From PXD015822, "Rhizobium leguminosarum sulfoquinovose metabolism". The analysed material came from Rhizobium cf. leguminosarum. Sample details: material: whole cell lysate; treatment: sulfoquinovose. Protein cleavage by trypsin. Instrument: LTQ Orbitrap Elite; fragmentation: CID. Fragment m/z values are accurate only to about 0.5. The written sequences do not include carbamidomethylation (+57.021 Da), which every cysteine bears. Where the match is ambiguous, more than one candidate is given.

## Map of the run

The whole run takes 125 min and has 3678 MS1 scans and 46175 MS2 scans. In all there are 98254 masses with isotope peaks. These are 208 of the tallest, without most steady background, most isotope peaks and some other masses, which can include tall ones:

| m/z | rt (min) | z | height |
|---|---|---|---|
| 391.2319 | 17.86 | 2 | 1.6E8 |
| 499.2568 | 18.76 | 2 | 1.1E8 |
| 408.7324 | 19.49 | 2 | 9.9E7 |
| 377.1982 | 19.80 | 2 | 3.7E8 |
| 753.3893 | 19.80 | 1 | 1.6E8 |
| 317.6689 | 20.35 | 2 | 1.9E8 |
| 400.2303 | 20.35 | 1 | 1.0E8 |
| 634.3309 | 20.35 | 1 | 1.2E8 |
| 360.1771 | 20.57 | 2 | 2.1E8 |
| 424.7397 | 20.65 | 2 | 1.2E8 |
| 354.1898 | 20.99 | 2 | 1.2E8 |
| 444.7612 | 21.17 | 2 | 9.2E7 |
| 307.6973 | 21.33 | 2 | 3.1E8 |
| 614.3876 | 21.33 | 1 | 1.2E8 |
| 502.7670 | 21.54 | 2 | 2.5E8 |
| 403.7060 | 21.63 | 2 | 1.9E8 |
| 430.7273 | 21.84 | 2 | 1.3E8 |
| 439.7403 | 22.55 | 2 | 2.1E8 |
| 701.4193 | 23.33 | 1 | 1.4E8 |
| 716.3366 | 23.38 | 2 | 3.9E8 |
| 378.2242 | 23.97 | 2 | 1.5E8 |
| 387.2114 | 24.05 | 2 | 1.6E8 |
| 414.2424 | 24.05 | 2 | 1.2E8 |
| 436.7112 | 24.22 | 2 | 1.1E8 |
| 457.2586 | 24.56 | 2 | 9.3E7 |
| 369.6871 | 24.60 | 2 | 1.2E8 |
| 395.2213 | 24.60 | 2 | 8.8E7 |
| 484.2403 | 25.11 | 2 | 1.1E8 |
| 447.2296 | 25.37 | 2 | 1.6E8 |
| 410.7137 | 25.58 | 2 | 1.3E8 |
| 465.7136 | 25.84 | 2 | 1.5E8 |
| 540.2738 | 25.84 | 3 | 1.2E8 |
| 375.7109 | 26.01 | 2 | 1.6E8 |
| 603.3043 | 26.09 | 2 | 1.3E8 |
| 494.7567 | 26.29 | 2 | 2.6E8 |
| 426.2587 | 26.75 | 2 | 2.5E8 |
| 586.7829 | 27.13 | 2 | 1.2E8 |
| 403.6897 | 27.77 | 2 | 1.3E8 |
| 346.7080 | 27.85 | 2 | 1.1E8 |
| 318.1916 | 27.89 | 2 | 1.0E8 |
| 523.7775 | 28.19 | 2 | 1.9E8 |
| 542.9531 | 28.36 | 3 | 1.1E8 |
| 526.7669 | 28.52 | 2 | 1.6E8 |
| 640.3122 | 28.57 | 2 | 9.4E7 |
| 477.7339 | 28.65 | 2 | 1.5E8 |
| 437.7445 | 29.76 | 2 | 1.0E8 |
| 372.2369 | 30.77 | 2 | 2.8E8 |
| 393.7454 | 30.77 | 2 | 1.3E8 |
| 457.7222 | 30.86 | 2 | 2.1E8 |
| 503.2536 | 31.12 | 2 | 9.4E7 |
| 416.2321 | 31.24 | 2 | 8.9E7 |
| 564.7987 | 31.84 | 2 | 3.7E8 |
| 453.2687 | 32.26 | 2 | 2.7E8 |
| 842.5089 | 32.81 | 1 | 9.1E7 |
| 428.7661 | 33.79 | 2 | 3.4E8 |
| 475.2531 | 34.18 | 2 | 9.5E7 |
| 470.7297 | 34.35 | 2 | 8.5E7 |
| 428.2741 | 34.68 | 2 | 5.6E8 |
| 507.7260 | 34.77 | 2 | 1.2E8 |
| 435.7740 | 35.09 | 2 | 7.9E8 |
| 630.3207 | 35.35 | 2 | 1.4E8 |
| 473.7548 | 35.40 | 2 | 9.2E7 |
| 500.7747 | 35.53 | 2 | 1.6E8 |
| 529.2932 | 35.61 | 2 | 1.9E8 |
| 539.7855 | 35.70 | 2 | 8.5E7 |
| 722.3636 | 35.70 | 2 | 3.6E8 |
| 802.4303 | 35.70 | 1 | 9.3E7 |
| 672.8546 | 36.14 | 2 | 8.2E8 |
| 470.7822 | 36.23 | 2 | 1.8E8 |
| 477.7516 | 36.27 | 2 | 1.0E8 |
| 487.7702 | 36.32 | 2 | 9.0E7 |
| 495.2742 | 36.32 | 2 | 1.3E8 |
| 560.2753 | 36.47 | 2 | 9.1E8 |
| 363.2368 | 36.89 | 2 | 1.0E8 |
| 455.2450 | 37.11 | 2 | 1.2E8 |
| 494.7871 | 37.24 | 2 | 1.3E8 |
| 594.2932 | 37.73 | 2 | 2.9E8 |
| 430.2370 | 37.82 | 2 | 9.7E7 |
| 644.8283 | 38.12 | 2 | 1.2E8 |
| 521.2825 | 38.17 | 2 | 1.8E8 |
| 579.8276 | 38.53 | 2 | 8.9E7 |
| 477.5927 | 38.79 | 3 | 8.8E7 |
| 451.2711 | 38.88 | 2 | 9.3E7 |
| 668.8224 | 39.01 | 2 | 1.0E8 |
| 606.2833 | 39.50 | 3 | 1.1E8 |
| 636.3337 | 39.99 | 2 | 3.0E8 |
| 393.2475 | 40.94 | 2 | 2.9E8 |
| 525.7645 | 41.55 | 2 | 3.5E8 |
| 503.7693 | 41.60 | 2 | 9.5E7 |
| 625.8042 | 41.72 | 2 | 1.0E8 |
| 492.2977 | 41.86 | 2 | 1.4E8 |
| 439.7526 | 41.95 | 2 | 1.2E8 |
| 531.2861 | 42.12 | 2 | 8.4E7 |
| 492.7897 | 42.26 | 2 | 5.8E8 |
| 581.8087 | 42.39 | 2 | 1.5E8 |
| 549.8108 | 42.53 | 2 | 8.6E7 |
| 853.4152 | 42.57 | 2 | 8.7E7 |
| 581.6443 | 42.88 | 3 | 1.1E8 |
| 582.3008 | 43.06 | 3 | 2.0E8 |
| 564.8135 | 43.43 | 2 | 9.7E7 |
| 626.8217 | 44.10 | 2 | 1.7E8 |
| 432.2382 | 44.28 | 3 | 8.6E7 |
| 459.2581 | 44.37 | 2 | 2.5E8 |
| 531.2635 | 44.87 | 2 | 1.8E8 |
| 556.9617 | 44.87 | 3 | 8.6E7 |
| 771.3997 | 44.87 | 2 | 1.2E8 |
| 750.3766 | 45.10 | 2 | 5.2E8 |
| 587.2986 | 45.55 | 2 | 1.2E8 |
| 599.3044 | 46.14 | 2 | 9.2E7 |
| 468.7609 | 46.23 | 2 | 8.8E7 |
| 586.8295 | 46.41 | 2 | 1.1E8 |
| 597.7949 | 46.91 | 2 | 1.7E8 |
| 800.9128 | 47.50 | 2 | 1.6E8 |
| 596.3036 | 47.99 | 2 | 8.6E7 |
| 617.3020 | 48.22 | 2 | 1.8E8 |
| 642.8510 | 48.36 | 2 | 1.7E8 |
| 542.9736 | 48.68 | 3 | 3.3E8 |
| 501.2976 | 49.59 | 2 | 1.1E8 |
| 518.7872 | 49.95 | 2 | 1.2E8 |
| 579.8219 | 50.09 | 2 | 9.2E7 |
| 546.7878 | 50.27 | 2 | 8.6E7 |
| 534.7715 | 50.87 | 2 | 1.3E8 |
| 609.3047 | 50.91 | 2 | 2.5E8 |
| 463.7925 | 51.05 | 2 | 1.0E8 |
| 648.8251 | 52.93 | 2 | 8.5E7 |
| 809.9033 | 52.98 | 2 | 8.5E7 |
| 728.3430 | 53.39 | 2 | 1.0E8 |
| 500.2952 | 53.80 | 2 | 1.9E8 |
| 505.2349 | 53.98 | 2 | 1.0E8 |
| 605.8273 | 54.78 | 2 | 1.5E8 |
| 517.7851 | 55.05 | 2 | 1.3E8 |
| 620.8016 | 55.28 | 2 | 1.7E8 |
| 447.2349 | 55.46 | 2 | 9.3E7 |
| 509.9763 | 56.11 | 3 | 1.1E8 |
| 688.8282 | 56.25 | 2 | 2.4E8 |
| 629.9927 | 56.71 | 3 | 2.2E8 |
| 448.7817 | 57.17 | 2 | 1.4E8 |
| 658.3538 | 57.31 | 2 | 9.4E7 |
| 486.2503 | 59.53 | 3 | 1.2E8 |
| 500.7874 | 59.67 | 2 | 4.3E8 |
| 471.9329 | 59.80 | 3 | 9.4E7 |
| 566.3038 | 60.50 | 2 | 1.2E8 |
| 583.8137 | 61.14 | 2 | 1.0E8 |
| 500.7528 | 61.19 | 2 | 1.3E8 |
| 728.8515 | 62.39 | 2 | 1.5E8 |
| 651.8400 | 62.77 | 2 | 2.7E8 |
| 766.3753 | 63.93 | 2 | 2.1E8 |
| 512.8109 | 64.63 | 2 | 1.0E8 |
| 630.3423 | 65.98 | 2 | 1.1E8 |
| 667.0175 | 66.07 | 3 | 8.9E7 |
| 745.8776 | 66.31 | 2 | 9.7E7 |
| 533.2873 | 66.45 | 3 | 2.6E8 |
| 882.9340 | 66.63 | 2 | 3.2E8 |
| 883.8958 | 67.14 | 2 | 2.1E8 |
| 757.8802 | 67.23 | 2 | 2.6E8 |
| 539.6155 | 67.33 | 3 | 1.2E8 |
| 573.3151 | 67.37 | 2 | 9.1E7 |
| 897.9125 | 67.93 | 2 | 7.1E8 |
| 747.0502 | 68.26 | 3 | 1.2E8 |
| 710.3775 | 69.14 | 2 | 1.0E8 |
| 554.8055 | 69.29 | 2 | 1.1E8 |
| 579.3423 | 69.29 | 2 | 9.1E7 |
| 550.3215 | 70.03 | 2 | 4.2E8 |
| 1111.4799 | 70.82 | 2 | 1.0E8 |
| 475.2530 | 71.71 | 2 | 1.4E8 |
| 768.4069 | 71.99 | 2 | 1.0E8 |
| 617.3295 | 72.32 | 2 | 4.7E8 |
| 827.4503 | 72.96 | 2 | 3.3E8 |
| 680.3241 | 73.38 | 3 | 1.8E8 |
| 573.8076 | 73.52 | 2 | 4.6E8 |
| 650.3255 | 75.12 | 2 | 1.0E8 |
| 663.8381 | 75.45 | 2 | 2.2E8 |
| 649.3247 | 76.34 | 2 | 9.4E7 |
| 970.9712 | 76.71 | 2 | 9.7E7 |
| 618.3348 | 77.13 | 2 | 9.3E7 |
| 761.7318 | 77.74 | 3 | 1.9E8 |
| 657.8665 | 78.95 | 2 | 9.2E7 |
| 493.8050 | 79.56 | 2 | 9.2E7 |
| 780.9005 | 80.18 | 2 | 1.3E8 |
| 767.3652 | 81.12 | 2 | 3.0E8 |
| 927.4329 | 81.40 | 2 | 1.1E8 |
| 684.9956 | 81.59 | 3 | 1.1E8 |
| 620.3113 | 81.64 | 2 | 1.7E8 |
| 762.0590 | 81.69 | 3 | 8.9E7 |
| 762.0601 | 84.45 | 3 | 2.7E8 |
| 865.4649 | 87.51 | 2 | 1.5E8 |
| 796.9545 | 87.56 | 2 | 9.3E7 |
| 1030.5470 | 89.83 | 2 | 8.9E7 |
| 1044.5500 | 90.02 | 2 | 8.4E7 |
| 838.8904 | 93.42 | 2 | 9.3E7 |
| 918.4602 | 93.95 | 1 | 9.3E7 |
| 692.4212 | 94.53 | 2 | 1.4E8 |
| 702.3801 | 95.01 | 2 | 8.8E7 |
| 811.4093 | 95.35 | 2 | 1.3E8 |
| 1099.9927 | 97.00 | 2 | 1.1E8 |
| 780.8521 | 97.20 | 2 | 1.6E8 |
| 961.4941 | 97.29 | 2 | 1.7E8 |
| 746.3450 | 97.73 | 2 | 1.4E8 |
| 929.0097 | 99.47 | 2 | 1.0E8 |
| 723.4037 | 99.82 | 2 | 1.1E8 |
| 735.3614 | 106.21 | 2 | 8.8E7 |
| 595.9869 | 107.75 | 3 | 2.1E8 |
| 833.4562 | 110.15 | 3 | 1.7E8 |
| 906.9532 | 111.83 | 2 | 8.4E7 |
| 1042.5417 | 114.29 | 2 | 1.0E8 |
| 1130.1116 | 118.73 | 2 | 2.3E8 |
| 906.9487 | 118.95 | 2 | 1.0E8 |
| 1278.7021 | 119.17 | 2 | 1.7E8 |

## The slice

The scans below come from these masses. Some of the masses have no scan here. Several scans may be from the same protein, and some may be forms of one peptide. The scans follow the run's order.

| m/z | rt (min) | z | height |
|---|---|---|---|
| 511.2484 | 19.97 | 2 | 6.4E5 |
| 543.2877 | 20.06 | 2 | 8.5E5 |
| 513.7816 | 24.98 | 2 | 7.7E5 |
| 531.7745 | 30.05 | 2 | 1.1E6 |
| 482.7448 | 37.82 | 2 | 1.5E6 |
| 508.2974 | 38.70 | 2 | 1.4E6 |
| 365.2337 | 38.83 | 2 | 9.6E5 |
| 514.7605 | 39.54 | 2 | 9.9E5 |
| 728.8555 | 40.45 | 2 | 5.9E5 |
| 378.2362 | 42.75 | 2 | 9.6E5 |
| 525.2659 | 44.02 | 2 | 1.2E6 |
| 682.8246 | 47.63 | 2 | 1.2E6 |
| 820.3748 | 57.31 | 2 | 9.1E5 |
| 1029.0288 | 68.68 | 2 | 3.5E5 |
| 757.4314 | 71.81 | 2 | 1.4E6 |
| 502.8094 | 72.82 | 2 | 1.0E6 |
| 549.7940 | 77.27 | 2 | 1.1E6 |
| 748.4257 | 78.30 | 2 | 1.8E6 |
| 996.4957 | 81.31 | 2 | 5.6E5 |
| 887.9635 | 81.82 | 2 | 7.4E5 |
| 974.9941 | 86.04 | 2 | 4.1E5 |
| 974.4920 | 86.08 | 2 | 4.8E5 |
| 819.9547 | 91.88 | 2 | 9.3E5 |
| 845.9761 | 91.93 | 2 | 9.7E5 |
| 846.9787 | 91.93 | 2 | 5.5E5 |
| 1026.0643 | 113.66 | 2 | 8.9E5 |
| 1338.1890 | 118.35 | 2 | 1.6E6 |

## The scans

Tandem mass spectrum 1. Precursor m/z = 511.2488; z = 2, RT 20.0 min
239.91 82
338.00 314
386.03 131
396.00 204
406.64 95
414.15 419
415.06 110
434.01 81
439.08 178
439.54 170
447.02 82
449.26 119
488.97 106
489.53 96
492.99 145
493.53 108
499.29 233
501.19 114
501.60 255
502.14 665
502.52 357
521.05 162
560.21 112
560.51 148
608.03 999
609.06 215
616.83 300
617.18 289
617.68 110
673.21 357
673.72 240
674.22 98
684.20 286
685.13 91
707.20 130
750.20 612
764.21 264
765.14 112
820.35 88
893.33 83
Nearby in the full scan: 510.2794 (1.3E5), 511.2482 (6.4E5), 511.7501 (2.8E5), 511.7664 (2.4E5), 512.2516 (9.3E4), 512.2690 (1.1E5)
Suggested sequence: GSLGVSSDSGR (99%)
Fragment ions: 414.15 (b_5), 415.06 (b_5 iso1), 434.01 (y_4), 439.08 (y_9^2), 501.19 (b_6), 502.14 (precursor-H2O^2), 521.05 (y_5), 560.21 (a_7), 608.03 (y_6), 609.06 (y_6 iso1), 707.20 (y_7), 764.21 (y_8), 765.14 (y_8 iso1)

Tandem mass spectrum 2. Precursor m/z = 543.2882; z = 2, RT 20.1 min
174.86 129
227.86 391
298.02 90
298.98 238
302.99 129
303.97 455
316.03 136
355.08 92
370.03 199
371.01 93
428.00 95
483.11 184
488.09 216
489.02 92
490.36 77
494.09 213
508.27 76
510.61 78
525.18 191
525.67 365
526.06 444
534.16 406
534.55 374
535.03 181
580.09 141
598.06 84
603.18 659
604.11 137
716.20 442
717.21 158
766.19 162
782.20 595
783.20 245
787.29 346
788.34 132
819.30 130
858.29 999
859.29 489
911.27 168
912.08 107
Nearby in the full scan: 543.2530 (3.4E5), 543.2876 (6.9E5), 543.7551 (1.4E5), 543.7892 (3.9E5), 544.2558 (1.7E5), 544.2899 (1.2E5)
Suggested sequence: VQAALDGQQR (99%)
Fragment ions: 174.86 (y_1), 227.86 (b_2), 298.98 (b_3), 302.99 (y_2), 370.03 (b_4), 483.11 (b_5), 488.09 (y_4), 489.02 (y_4 iso1), 494.09 (y_9^2), 534.16 (precursor-H2O^2), 580.09 (b_6-H2O), 598.06 (b_6), 603.18 (y_5), 604.11 (y_5 iso1), 716.20 (y_6), 717.21 (y_6 iso1), 766.19 (b_8-NH3), 787.29 (y_7), 788.34 (y_7 iso1), 858.29 (y_8), 859.29 (y_8 iso1), 911.27 (b_9), 912.08 (b_9 iso1)

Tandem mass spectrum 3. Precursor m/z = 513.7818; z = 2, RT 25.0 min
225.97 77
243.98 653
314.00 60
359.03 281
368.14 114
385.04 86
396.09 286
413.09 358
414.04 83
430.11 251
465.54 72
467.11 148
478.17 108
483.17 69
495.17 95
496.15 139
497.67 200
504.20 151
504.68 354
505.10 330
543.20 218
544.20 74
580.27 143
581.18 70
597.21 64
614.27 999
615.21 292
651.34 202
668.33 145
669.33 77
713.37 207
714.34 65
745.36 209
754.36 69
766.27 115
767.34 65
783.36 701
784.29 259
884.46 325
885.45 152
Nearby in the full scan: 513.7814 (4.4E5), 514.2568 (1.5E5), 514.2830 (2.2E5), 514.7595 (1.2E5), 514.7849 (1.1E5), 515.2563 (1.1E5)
Suggested sequence: AAGNVALADPK (99%)
Fragment ions: 225.97 (y_2-H2O), 243.98 (y_2), 314.00 (b_4), 359.03 (y_3), 396.09 (b_5-NH3), 413.09 (b_5), 414.04 (b_5 iso1), 430.11 (y_4), 467.11 (b_6-NH3), 478.17 (y_10^2), 504.68 (precursor-H2O^2), 543.20 (y_5), 544.20 (y_5 iso1), 580.27 (b_7-NH3), 581.18 (b_7-NH3 iso1), 614.27 (y_6), 615.21 (y_6 iso1), 651.34 (b_8-NH3), 668.33 (b_8), 669.33 (b_8 iso1), 713.37 (y_7), 714.34 (y_7 iso1), 766.27 (b_9-NH3), 767.34 (b_9-NH3 iso1), 783.36 (b_9), 784.29 (b_9 iso1), 884.46 (y_9), 885.45 (y_9 iso1)

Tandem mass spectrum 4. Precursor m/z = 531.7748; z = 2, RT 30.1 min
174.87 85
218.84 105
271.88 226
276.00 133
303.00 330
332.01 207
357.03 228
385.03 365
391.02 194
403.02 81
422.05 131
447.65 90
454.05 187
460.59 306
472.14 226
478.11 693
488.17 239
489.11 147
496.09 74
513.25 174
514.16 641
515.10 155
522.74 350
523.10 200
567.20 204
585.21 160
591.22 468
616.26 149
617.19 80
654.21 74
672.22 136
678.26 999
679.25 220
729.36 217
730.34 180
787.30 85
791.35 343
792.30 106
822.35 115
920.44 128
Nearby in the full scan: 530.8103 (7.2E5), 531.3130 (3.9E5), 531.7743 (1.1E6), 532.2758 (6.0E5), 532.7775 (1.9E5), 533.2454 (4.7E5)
Suggested sequence: AAEISISDTR (99%)
Fragment ions: 174.87 (y_1), 271.88 (b_3), 276.00 (y_2), 357.03 (a_4), 385.03 (b_4), 391.02 (y_3), 454.05 (b_5-H2O), 460.59 (y_8^2), 472.14 (b_5), 478.11 (y_4), 496.09 (y_9^2), 522.74 (precursor-H2O^2), 567.20 (b_6-H2O), 585.21 (b_6), 591.22 (y_5), 654.21 (b_7-H2O), 672.22 (b_7), 678.26 (y_6), 679.25 (y_6 iso1), 787.30 (b_8), 791.35 (y_7), 792.30 (y_7 iso1), 920.44 (y_8)

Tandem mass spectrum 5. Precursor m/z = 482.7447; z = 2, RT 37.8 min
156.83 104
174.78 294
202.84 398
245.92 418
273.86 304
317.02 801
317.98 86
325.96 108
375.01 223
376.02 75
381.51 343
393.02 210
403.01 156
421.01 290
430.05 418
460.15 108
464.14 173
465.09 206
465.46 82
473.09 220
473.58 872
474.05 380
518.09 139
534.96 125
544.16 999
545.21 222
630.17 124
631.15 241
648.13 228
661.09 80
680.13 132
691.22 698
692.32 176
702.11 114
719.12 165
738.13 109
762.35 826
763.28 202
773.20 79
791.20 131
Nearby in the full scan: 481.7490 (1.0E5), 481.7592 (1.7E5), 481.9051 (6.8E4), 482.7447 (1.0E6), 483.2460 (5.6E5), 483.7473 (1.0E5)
Suggested sequence: SDAFNLAAR (99%)
Fragment ions: 174.78 (a_2 or y_1), 202.84 (b_2), 245.92 (a_3 or y_2), 273.86 (b_3), 317.02 (y_3), 381.51 (y_7^2), 393.02 (a_4), 403.01 (b_4-H2O), 421.01 (b_4), 430.05 (y_4), 473.58 (precursor-H2O^2), 518.09 (b_5-NH3), 534.96 (b_5), 544.16 (y_5), 545.21 (y_5 iso1), 630.17 (b_6-H2O), 631.15 (b_6-NH3), 648.13 (b_6), 691.22 (y_6), 692.32 (y_6 iso1), 702.11 (b_7-NH3), 719.12 (b_7), 762.35 (y_7), 763.28 (y_7 iso1), 773.20 (b_8-NH3)

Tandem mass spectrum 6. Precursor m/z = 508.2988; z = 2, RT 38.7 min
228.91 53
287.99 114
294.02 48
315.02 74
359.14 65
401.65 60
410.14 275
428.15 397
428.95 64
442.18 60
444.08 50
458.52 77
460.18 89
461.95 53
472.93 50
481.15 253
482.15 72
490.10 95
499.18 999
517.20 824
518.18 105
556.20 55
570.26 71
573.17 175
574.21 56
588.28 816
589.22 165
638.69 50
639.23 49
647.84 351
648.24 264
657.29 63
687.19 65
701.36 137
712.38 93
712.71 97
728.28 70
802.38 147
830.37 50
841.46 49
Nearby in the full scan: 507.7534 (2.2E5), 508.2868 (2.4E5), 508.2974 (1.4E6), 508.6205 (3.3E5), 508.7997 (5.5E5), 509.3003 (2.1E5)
Suggested sequence: GGVTIAGTAIR (99%)
Fragment ions: 287.99 (y_2), 315.02 (b_4), 359.14 (y_3), 401.65 (y_8^2), 410.14 (b_5-H2O), 428.15 (b_5), 428.95 (b_5 iso1), 460.18 (y_4), 481.15 (b_6-H2O), 482.15 (b_6-H2O iso1), 517.20 (y_5), 518.18 (y_5 iso1), 556.20 (b_7), 570.26 (y_6-H2O), 588.28 (y_6), 589.22 (y_6 iso1), 639.23 (b_8-H2O), 657.29 (b_8), 701.36 (y_7), 728.28 (b_9), 802.38 (y_8), 841.46 (b_10)

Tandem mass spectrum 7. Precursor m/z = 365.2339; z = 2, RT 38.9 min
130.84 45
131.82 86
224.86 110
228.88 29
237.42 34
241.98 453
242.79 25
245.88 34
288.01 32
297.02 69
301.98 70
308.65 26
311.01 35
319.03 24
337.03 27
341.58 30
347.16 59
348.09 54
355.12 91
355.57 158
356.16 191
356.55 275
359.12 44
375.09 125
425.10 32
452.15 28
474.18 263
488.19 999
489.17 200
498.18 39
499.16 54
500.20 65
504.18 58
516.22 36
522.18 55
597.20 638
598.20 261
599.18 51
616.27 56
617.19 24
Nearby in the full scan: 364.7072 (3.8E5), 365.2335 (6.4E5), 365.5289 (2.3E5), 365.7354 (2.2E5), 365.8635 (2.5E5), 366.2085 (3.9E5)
Suggested sequence: LAGLSLR (30%)
Fragment ions: 241.98 (b_3), 288.01 (y_2), 337.03 (b_4-H2O), 355.12 (b_4), 356.16 (precursor-H2O^2), 375.09 (y_3), 488.19 (y_4), 489.17 (y_4 iso1), 616.27 (y_6), 617.19 (y_6 iso1)

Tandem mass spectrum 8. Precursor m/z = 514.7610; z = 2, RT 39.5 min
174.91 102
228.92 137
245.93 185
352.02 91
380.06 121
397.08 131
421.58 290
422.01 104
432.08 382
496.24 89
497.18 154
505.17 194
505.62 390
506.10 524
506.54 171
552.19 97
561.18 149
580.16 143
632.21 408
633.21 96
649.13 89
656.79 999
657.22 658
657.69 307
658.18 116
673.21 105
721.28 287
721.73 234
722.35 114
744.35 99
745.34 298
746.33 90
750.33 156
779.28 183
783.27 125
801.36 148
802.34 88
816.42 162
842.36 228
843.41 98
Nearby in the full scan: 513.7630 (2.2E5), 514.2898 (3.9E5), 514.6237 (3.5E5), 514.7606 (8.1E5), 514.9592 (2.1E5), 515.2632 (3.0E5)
Suggested sequence: WPLAEGEAR (99%)
Fragment ions: 174.91 (y_1), 245.93 (y_2), 397.08 (b_3), 432.08 (y_4), 506.10 (precursor-H2O^2), 561.18 (y_5), 632.21 (y_6), 633.21 (y_6 iso1), 745.34 (y_7), 746.33 (y_7 iso1), 783.27 (b_7), 842.36 (y_8), 843.41 (y_8 iso1)

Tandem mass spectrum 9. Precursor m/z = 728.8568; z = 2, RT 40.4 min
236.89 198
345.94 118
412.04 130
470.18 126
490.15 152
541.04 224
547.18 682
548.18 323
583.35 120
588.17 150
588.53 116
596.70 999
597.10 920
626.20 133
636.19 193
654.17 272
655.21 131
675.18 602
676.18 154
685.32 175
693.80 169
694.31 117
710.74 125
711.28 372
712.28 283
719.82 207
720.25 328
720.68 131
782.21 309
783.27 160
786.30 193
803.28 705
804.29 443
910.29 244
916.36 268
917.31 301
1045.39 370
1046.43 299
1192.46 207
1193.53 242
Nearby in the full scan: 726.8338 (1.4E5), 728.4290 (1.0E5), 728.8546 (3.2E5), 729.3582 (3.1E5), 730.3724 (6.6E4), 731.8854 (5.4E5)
Suggested sequence: TYFELQQGGSAGAK (99%)
Fragment ions: 236.89 (a_2), 345.94 (y_4), 412.04 (b_3), 490.15 (y_6), 541.04 (b_4), 547.18 (y_7), 548.18 (y_7 iso1), 596.70 (y_12^2), 626.20 (a_5), 636.19 (b_5-H2O), 654.17 (b_5), 655.21 (b_5 iso1), 675.18 (y_8), 676.18 (y_8 iso1), 719.82 (precursor-H2O^2), 782.21 (b_6), 783.27 (b_6 iso1), 786.30 (y_9-NH3), 803.28 (y_9), 804.29 (y_9 iso1), 910.29 (b_7), 916.36 (y_10), 1045.39 (y_11), 1046.43 (y_11 iso1), 1192.46 (y_12)

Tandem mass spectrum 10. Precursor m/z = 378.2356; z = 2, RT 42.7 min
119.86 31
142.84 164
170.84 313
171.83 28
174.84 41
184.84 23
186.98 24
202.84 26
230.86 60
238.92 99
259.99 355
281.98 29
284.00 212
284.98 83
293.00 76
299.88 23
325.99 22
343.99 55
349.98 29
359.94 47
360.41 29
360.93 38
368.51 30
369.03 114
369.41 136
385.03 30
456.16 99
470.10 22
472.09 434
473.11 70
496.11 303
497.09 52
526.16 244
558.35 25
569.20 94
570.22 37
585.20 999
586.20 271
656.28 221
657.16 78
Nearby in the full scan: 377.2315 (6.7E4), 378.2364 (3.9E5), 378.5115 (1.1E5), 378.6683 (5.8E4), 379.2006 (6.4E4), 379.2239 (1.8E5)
Suggested sequence: VALPDIK (55%)
Fragment ions: 142.84 (a_2), 170.84 (b_2), 259.99 (y_2), 284.00 (b_3), 293.00 (y_5^2), 369.41 (precursor-H2O^2), 472.09 (y_4), 473.11 (y_4 iso1), 496.11 (b_5), 497.09 (b_5 iso1), 585.20 (y_5), 586.20 (y_5 iso1), 656.28 (y_6), 657.16 (y_6 iso1)

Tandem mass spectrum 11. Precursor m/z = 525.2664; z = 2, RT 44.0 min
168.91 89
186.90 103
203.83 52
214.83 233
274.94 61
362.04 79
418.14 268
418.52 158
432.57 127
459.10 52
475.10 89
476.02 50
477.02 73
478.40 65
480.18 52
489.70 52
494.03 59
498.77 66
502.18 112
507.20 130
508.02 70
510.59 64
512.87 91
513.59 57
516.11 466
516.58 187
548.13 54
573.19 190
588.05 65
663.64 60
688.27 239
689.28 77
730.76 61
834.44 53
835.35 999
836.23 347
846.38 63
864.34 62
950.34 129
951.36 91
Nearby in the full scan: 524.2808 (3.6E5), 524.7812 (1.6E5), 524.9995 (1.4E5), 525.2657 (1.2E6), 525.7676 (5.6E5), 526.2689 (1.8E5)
Suggested sequence: VDFDANLAGK (99%)
Fragment ions: 186.90 (a_2 or y_2-NH3), 214.83 (b_2), 274.94 (y_3), 362.04 (b_3), 418.14 (y_8^2), 459.10 (b_4-H2O), 477.02 (b_4), 502.18 (y_5), 516.11 (precursor-H2O^2), 548.13 (b_5), 573.19 (y_6), 688.27 (y_7), 689.28 (y_7 iso1), 835.35 (y_8), 836.23 (y_8 iso1), 846.38 (b_8), 950.34 (y_9), 951.36 (y_9 iso1)

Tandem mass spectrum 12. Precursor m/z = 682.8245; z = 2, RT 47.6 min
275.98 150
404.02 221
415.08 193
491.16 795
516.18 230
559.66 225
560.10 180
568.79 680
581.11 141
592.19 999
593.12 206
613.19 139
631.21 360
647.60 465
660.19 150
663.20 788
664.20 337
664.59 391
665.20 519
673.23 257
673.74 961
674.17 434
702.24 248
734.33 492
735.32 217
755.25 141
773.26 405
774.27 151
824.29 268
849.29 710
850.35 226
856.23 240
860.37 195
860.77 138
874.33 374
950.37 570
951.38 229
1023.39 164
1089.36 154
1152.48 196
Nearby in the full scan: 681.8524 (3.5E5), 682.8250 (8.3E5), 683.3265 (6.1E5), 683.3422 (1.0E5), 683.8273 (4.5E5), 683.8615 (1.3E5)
Suggested sequence: LDWTDAATSQTR (99%)
Fragment ions: 275.98 (y_2), 404.02 (y_3), 415.08 (b_3), 491.16 (y_4), 516.18 (b_4), 559.66 (y_10-H2O^2), 568.79 (y_10^2), 592.19 (y_5), 593.12 (y_5 iso1), 613.19 (b_5-H2O), 631.21 (b_5), 663.20 (y_6), 664.20 (y_6 iso1), 673.74 (precursor-H2O^2), 702.24 (b_6), 734.33 (y_7), 735.32 (y_7 iso1), 755.25 (b_7-H2O), 773.26 (b_7), 774.27 (b_7 iso1), 849.29 (y_8), 850.35 (y_8 iso1), 856.23 (b_8-H2O), 874.33 (b_8), 950.37 (y_9), 951.38 (y_9 iso1), 1089.36 (b_10)

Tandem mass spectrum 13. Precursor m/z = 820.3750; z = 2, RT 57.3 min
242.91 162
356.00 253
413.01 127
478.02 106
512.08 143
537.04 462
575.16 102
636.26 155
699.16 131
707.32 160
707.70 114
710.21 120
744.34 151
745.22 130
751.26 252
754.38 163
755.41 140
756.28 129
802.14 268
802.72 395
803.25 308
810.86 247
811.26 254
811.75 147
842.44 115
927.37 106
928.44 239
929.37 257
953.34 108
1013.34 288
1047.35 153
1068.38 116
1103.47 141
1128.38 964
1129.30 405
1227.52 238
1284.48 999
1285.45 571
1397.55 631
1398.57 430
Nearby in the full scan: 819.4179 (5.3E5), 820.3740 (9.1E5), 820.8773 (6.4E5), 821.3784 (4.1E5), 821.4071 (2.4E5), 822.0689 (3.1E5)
Suggested sequence: NQLGVDDFDVSTDSK (99%)
Fragment ions: 242.91 (b_2), 356.00 (b_3), 413.01 (b_4), 512.08 (b_5), 537.04 (y_5), 636.26 (y_6), 699.16 (y_13^2), 751.26 (y_7), 754.38 (y_14-H2O^2), 811.26 (precursor-H2O^2), 1013.34 (y_9), 1103.47 (b_10), 1128.38 (y_10), 1129.30 (y_10 iso1), 1227.52 (y_11), 1284.48 (y_12), 1285.45 (y_12 iso1), 1397.55 (y_13), 1398.57 (y_13 iso1)

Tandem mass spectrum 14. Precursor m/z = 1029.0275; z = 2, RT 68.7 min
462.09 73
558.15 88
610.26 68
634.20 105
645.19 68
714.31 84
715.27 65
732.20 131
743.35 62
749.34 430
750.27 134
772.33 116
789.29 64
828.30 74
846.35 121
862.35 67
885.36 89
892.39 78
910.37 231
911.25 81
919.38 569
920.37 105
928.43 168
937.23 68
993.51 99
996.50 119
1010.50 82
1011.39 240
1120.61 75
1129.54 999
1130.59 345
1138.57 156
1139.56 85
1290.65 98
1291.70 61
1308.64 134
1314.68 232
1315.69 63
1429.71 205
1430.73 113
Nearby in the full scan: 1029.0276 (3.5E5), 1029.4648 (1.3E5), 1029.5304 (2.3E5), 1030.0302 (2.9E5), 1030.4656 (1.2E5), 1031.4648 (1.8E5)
Suggested sequence: IAATGTIDGQPIGIN(deam)GDISSR (95%)
Fragment ions: 462.09 (y_4), 610.26 (b_7-H2O), 634.20 (y_6), 732.20 (y_7-NH3), 743.35 (b_8), 749.34 (y_7), 750.27 (y_7 iso1), 772.33 (a_9 or y_15^2), 862.35 (y_8), 892.39 (y_18-H2O^2), 910.37 (b_10-H2O), 911.25 (b_10-H2O iso1), 919.38 (y_9), 920.37 (y_9 iso1), 928.43 (b_10), 937.23 (y_19^2), 1120.61 (b_12-H2O), 1129.54 (y_11), 1130.59 (y_11 iso1), 1138.57 (b_12), 1139.56 (b_12 iso1), 1290.65 (b_14-H2O), 1308.64 (b_14), 1314.68 (y_13), 1315.69 (y_13 iso1), 1429.71 (y_14), 1430.73 (y_14 iso1)

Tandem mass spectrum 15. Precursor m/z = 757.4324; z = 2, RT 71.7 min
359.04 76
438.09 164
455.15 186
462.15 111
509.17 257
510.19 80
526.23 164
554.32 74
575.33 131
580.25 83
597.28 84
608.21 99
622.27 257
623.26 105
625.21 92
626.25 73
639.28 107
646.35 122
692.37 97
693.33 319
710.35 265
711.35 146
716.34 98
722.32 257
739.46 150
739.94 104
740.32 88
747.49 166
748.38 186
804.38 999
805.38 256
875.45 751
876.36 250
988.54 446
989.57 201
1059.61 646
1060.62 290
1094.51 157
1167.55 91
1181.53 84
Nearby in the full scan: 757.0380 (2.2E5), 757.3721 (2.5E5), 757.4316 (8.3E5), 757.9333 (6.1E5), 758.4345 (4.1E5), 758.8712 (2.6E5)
Suggested sequence: AIGNVALAGTAIDSIK (99%)
Fragment ions: 455.15 (b_5), 462.15 (y_4), 509.17 (b_6-NH3), 510.19 (b_6-NH3 iso1), 526.23 (b_6), 575.33 (y_5), 622.27 (b_7-NH3), 623.26 (b_7-NH3 iso1), 639.28 (b_7), 646.35 (y_6), 692.37 (b_8-H2O), 693.33 (b_8-NH3), 710.35 (b_8), 711.35 (b_8 iso1), 747.49 (y_7), 748.38 (precursor-H2O^2), 804.38 (y_8), 805.38 (y_8 iso1), 875.45 (y_9), 876.36 (y_9 iso1), 988.54 (y_10), 989.57 (y_10 iso1), 1059.61 (y_11), 1060.62 (y_11 iso1), 1167.55 (b_13)

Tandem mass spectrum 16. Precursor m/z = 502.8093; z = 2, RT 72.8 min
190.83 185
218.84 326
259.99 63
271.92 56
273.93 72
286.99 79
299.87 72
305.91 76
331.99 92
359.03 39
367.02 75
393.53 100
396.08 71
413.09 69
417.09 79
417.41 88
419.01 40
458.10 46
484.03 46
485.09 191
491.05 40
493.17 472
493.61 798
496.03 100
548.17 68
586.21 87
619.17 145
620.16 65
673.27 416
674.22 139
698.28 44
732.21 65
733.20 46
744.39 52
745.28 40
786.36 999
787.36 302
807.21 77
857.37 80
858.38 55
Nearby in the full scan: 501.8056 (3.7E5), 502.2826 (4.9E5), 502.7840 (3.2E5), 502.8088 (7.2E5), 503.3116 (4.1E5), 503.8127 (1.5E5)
Suggested sequence: FALSNLVLK (50%); or FALSNIVLK (50%)
Leucine and isoleucine cannot be told apart here.
Fragment ions (best match): 190.83 (a_2), 218.84 (b_2), 259.99 (y_2), 331.99 (b_3), 359.03 (y_3), 393.53 (y_7^2), 419.01 (b_4), 493.61 (precursor-H2O^2), 586.21 (y_5), 673.27 (y_6), 674.22 (y_6 iso1), 745.28 (b_7), 786.36 (y_7), 787.36 (y_7 iso1), 857.37 (y_8), 858.38 (b_8)

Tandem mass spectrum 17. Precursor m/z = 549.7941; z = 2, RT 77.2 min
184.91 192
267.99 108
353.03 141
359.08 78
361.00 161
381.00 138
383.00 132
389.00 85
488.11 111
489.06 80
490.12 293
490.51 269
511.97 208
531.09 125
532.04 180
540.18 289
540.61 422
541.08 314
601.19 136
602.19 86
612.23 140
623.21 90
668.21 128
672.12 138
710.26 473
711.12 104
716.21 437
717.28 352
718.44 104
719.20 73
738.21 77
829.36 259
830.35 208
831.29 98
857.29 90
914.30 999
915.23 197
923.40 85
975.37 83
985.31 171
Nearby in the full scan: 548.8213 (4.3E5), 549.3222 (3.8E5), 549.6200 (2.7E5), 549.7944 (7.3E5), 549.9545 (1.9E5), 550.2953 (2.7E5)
Suggested sequence: LAGFSLDFTK (99%)
Fragment ions: 184.91 (b_2), 361.00 (a_4), 389.00 (b_4), 540.61 (precursor-H2O^2), 623.21 (y_5), 710.26 (y_6), 711.12 (y_6 iso1), 857.29 (y_7), 914.30 (y_8), 915.23 (y_8 iso1), 985.31 (y_9)

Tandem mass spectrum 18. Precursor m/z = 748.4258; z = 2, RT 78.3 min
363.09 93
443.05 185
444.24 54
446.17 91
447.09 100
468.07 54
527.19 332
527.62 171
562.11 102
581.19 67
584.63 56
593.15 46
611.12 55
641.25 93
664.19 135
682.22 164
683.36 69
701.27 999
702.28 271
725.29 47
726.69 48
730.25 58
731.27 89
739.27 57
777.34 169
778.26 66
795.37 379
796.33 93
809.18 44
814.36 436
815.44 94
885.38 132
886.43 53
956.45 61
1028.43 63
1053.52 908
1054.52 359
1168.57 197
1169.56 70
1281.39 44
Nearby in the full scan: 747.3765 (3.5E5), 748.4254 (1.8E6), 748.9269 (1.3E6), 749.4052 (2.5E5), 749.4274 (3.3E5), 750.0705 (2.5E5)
Suggested sequence: LTIDPAALPAAVTSR (99%)
Fragment ions: 363.09 (y_3), 443.05 (b_4), 527.19 (y_11^2), 584.63 (y_12^2), 593.15 (b_6-H2O), 611.12 (b_6), 641.25 (y_13^2), 664.19 (b_7-H2O), 682.22 (b_7), 701.27 (y_7), 702.28 (y_7 iso1), 739.27 (precursor-H2O^2), 777.34 (b_8-H2O), 778.26 (b_8-H2O iso1), 795.37 (b_8), 814.36 (y_8), 815.44 (y_8 iso1), 885.38 (y_9), 886.43 (y_9 iso1), 956.45 (y_10), 1053.52 (y_11), 1054.52 (y_11 iso1), 1168.57 (y_12), 1169.56 (y_12 iso1)

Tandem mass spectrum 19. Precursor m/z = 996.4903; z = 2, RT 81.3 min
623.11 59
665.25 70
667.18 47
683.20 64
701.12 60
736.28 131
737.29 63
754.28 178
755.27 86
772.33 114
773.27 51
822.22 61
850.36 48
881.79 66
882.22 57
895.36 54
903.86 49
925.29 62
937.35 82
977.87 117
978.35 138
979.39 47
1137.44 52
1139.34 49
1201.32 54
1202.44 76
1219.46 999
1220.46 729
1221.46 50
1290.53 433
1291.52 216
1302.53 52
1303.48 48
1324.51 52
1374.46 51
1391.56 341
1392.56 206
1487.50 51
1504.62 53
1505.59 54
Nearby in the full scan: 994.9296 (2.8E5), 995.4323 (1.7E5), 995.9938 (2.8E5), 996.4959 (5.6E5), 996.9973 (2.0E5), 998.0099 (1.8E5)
Suggested sequence: LAASGSLANPTANFDLDWK selected as M+1 (30%); or LAASGSLAN(deam)PTANFDLDWK (10%); or EVHCQSLTSVLWFSAAR selected as M+1 (5%)
Fragment ions (best match): 882.22 (b_10), 903.86 (y_17^2), 937.35 (y_7), 1302.53 (y_11-H2O), 1374.46 (y_12-NH3), 1391.56 (y_12), 1392.56 (y_12 iso1), 1487.50 (y_13-NH3), 1504.62 (y_13), 1505.59 (y_13 iso1)

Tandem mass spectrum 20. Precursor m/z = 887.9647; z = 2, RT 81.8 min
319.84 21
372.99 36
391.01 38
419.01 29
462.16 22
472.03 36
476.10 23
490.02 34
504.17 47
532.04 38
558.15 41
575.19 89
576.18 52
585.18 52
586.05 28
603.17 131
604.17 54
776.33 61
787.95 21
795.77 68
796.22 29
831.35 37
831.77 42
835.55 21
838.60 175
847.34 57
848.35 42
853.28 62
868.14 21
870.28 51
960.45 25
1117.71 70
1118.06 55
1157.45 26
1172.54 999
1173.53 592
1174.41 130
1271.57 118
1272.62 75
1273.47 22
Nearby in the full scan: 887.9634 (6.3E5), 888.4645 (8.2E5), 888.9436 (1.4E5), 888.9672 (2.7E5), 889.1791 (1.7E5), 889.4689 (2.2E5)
Suggested sequence: IAN(deam)GFVPDLAAEGTITGK (85%)
Fragment ions: 476.10 (a_5), 504.17 (b_5), 558.15 (y_6-H2O), 575.19 (a_6), 585.18 (b_6-H2O), 603.17 (b_6), 604.17 (b_6 iso1), 776.33 (y_8), 795.77 (y_16^2), 831.35 (y_17^2), 847.34 (y_9), 960.45 (y_10), 1172.54 (y_12), 1173.53 (y_12 iso1), 1271.57 (y_13), 1272.62 (y_13 iso1)

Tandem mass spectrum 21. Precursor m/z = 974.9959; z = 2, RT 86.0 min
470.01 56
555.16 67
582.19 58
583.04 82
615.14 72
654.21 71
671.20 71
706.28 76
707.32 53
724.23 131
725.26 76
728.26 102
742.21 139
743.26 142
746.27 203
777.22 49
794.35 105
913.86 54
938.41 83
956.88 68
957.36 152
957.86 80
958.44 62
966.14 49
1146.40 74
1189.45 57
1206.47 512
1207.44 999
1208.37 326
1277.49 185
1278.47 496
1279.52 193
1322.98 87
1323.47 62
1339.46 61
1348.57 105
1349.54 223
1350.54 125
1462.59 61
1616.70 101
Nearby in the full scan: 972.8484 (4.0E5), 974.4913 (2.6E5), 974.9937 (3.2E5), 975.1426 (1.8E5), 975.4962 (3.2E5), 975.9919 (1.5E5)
Suggested sequence: LAASGSLAAPTAN(deam)FDLDWK (45%); or LAASGSLAAPTANFDLDWK selected as M+1 (45%)
The 1 Da shift has two readings: isotope or deamidation.
Fragment ions (best match): 582.19 (b_7-H2O), 654.21 (b_8-NH3), 671.20 (b_8), 724.23 (b_9-H2O), 725.26 (b_9-H2O iso1), 742.21 (b_9), 938.41 (y_7), 1189.45 (y_10-H2O), 1207.44 (y_10), 1208.37 (y_10 iso1), 1278.47 (y_11), 1279.52 (y_11 iso1), 1349.54 (y_12), 1350.54 (y_12 iso1), 1462.59 (y_13), 1616.70 (b_17)

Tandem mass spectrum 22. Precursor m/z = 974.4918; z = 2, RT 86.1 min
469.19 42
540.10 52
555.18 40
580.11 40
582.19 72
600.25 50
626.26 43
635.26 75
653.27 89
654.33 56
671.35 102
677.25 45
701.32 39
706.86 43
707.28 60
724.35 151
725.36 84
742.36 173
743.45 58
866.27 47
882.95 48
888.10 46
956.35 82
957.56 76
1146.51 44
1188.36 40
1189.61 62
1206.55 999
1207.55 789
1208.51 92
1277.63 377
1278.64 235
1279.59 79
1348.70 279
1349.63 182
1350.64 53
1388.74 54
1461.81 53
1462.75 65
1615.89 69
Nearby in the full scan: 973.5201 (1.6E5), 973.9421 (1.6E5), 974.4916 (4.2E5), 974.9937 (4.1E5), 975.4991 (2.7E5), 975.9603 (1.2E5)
Suggested sequence: LAASGSLAAPTANFDLDWK (90%)
Fragment ions: 469.19 (b_6-H2O), 555.18 (y_9^2), 582.19 (b_7-H2O), 600.25 (b_7), 653.27 (b_8-H2O), 671.35 (b_8), 724.35 (b_9-H2O), 725.36 (b_9-H2O iso1), 742.36 (b_9), 743.45 (b_9 iso1), 1189.61 (y_10-NH3), 1206.55 (y_10), 1207.55 (y_10 iso1), 1277.63 (y_11), 1278.64 (y_11 iso1), 1348.70 (y_12), 1349.63 (y_12 iso1), 1461.81 (y_13), 1615.89 (b_17)

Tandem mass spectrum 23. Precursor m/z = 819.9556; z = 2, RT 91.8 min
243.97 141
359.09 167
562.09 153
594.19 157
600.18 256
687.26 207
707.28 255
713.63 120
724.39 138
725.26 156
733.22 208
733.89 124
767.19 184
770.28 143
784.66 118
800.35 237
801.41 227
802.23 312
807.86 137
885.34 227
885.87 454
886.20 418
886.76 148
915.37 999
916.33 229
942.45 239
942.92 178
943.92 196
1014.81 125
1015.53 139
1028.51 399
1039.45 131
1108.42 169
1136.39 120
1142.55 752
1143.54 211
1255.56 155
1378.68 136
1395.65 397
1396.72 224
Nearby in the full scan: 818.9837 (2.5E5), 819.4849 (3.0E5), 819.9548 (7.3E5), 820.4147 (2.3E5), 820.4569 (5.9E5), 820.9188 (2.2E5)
Suggested sequence: VLGNLNIDLSGLADPK (99%)
Fragment ions: 243.97 (y_2), 359.09 (y_3), 594.19 (b_6-NH3), 600.18 (y_6), 687.26 (y_7), 707.28 (b_7-NH3), 724.39 (b_7), 770.28 (y_15^2), 800.35 (y_8), 915.37 (y_9), 916.33 (y_9 iso1), 1028.51 (y_10), 1039.45 (b_10), 1142.55 (y_11), 1143.54 (y_11 iso1), 1255.56 (y_12), 1378.68 (b_14-NH3), 1395.65 (b_14), 1396.72 (b_14 iso1)

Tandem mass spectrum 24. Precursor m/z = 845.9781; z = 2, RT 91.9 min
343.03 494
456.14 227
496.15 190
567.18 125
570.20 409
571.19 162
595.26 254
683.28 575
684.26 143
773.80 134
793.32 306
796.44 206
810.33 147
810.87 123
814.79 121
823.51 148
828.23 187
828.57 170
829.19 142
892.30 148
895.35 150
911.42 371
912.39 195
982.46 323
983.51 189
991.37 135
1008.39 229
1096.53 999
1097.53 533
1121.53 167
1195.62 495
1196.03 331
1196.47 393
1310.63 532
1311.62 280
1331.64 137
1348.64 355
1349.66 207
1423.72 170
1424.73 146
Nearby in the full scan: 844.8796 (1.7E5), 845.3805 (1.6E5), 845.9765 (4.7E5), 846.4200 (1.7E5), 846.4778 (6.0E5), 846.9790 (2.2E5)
Suggested sequence: APVLDVNADILNLPAR (99%)
Fragment ions: 343.03 (y_3), 456.14 (y_4 or y_8^2), 496.15 (b_5), 567.18 (a_6), 570.20 (y_5), 571.19 (y_5 iso1), 595.26 (b_6), 683.28 (y_6), 684.26 (y_6 iso1), 796.44 (y_7), 810.33 (y_15^2), 895.35 (b_9), 911.42 (y_8), 912.39 (y_8 iso1), 982.46 (y_9), 983.51 (y_9 iso1), 991.37 (b_10-NH3), 1008.39 (b_10), 1096.53 (y_10), 1097.53 (y_10 iso1), 1121.53 (b_11), 1195.62 (y_11), 1310.63 (y_12), 1311.62 (y_12 iso1), 1331.64 (b_13-NH3), 1348.64 (b_13), 1349.66 (b_13 iso1), 1423.72 (y_13), 1424.73 (y_13 iso1)

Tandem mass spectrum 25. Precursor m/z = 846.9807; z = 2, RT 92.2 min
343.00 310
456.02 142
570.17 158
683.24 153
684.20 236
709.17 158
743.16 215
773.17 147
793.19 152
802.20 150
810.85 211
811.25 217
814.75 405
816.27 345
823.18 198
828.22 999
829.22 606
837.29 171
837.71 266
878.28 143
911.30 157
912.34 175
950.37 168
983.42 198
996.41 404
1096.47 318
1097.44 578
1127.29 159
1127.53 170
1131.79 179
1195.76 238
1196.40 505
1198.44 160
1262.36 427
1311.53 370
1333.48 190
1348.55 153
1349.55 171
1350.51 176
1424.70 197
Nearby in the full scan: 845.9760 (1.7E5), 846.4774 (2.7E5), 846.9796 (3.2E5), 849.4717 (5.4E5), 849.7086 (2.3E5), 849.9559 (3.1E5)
Suggested sequence: APVLDVNADILNLPAR selected as M+2 (55%); or APVLDVNADILN(deam)LPAR selected as M+1 (35%); or APVLDVN(deam)ADILNLPAR selected as M+1 (5%)
The 1 Da shift has two readings: isotope or deamidation.
Fragment ions (best match): 343.00 (y_3), 456.02 (y_4 or y_8^2), 570.17 (y_5), 683.24 (y_6), 709.17 (b_7), 810.85 (y_15^2), 837.71 (precursor-NH3^2), 878.28 (b_9-NH3), 911.30 (y_8), 1096.47 (y_10), 1195.76 (y_11), 1348.55 (b_13)

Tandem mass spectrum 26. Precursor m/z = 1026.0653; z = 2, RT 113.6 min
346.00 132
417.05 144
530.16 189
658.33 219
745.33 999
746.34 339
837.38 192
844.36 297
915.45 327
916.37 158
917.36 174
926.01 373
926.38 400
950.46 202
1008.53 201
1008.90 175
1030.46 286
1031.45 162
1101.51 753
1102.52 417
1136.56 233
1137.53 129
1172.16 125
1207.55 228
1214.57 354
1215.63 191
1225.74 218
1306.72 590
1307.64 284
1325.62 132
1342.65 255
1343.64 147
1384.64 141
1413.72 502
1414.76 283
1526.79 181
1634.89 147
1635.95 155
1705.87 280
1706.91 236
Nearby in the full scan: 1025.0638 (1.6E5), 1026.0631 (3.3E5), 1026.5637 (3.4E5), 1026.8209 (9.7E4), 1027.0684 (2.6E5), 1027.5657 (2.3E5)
Suggested sequence: LSPVQIAQLADAVSQLAGNR (99%)
Fragment ions: 346.00 (y_3), 417.05 (y_4), 530.16 (y_5), 658.33 (y_6), 745.33 (y_7), 746.34 (y_7 iso1), 837.38 (b_8), 844.36 (y_8), 915.45 (y_9), 916.37 (y_9 iso1), 926.38 (y_18^2), 950.46 (b_9), 1030.46 (y_10), 1031.45 (y_10 iso1), 1101.51 (y_11), 1102.52 (y_11 iso1), 1136.56 (b_11), 1137.53 (b_11 iso1), 1207.55 (b_12), 1214.57 (y_12), 1215.63 (y_12 iso1), 1306.72 (b_13), 1307.64 (b_13 iso1), 1325.62 (y_13-NH3), 1342.65 (y_13), 1343.64 (y_13 iso1), 1413.72 (y_14), 1414.76 (y_14 iso1), 1526.79 (y_15), 1634.89 (b_16), 1635.95 (b_16 iso1), 1705.87 (b_17), 1706.91 (b_17 iso1)

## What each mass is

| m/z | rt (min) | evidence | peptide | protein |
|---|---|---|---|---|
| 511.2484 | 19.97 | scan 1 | GSLGVSSDSGR | Filamentous hemagglutinin adherence factor (A0A179BYX6) |
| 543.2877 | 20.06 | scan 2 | VQAALDGQQR | Filamentous hemagglutinin adherence factor (A0A179BYX6) |
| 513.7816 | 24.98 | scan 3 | AAGNVALADPK | Filamentous hemagglutinin adherence factor (A0A179BYX6) |
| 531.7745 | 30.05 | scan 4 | AAEISISDTR | Filamentous hemagglutinin adherence factor (A0A179BYX6) |
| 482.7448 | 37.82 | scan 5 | SDAFNLAAR | Filamentous hemagglutinin adherence factor (A0A179BYX6) |
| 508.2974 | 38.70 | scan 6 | GGVTIAGTAIR | Filamentous hemagglutinin adherence factor (A0A179BYX6) |
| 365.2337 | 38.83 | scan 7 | LAGLSLR (only a guess) | Filamentous hemagglutinin adherence factor (A0A179BYX6), if the peptide is right |
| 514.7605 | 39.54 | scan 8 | WPLAEGEAR | Filamentous hemagglutinin adherence factor (A0A179BYX6) |
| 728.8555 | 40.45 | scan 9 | TYFELQQGGSAGAK | Filamentous hemagglutinin adherence factor (A0A179BYX6) |
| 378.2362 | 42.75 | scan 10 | VALPDIK (uncertain) | Filamentous hemagglutinin adherence factor (A0A179BYX6), if the peptide is right |
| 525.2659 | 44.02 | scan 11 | VDFDANLAGK | Filamentous hemagglutinin adherence factor (A0A179BYX6) |
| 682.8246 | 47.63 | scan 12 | LDWTDAATSQTR | Filamentous hemagglutinin adherence factor (A0A179BYX6) |
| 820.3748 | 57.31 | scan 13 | NQLGVDDFDVSTDSK | Filamentous hemagglutinin adherence factor (A0A179BYX6) |
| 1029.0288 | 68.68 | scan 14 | IAATGTIDGQPIGIN(deam)GDISSR | a variant or close relative of Filamentous hemagglutinin adherence factor (A0A179BYX6) |
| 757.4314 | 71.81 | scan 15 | AIGNVALAGTAIDSIK | a variant or close relative of Filamentous hemagglutinin adherence factor (A0A179BYX6) |
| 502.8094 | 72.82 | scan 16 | FALSNLVLK (I or L uncertain) | Filamentous hemagglutinin adherence factor (A0A179BYX6) |
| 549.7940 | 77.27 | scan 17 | LAGFSLDFTK | a variant or close relative of Filamentous hemagglutinin adherence factor (A0A179BYX6) |
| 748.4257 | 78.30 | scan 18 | LTIDPAALPAAVTSR | Filamentous hemagglutinin adherence factor (A0A179BYX6) |
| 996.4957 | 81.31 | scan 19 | LAASGSLANPTANFDLDWK selected as M+1 (only a guess) | a variant or close relative of Filamentous hemagglutinin adherence factor (A0A179BYX6), if the peptide is right |
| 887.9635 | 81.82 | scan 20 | IAN(deam)GFVPDLAAEGTITGK | Filamentous hemagglutinin adherence factor (A0A179BYX6) |
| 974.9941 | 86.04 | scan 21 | LAASGSLAAPTAN(deam)FDLDWK (uncertain) | a variant or close relative of Filamentous hemagglutinin adherence factor (A0A179BYX6) |
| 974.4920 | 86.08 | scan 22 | LAASGSLAAPTANFDLDWK | a variant or close relative of Filamentous hemagglutinin adherence factor (A0A179BYX6) |
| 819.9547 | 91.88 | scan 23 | VLGNLNIDLSGLADPK | a variant or close relative of Filamentous hemagglutinin adherence factor (A0A179BYX6) |
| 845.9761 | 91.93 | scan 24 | APVLDVNADILNLPAR | Filamentous hemagglutinin adherence factor (A0A179BYX6) |
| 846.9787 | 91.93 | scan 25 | APVLDVNADILNLPAR selected as M+2 (uncertain) | Filamentous hemagglutinin adherence factor (A0A179BYX6) |
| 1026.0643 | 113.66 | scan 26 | LSPVQIAQLADAVSQLAGNR | Filamentous hemagglutinin adherence factor (A0A179BYX6) |
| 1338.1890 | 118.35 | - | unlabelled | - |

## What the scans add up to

- Scans 1, 2, 3, 4, 5, 6, 8, 9, 11, 12, 13, 14, 15, 16, 17, 18, 20, 21, 22, 23, 24, 25 and 26: 21 peptides of Filamentous hemagglutinin adherence factor (A4U53_12040, A0A179BYX6, Rhizobium leguminosarum) or of its close relatives. Scans 7, 10 and 19 may belong here too.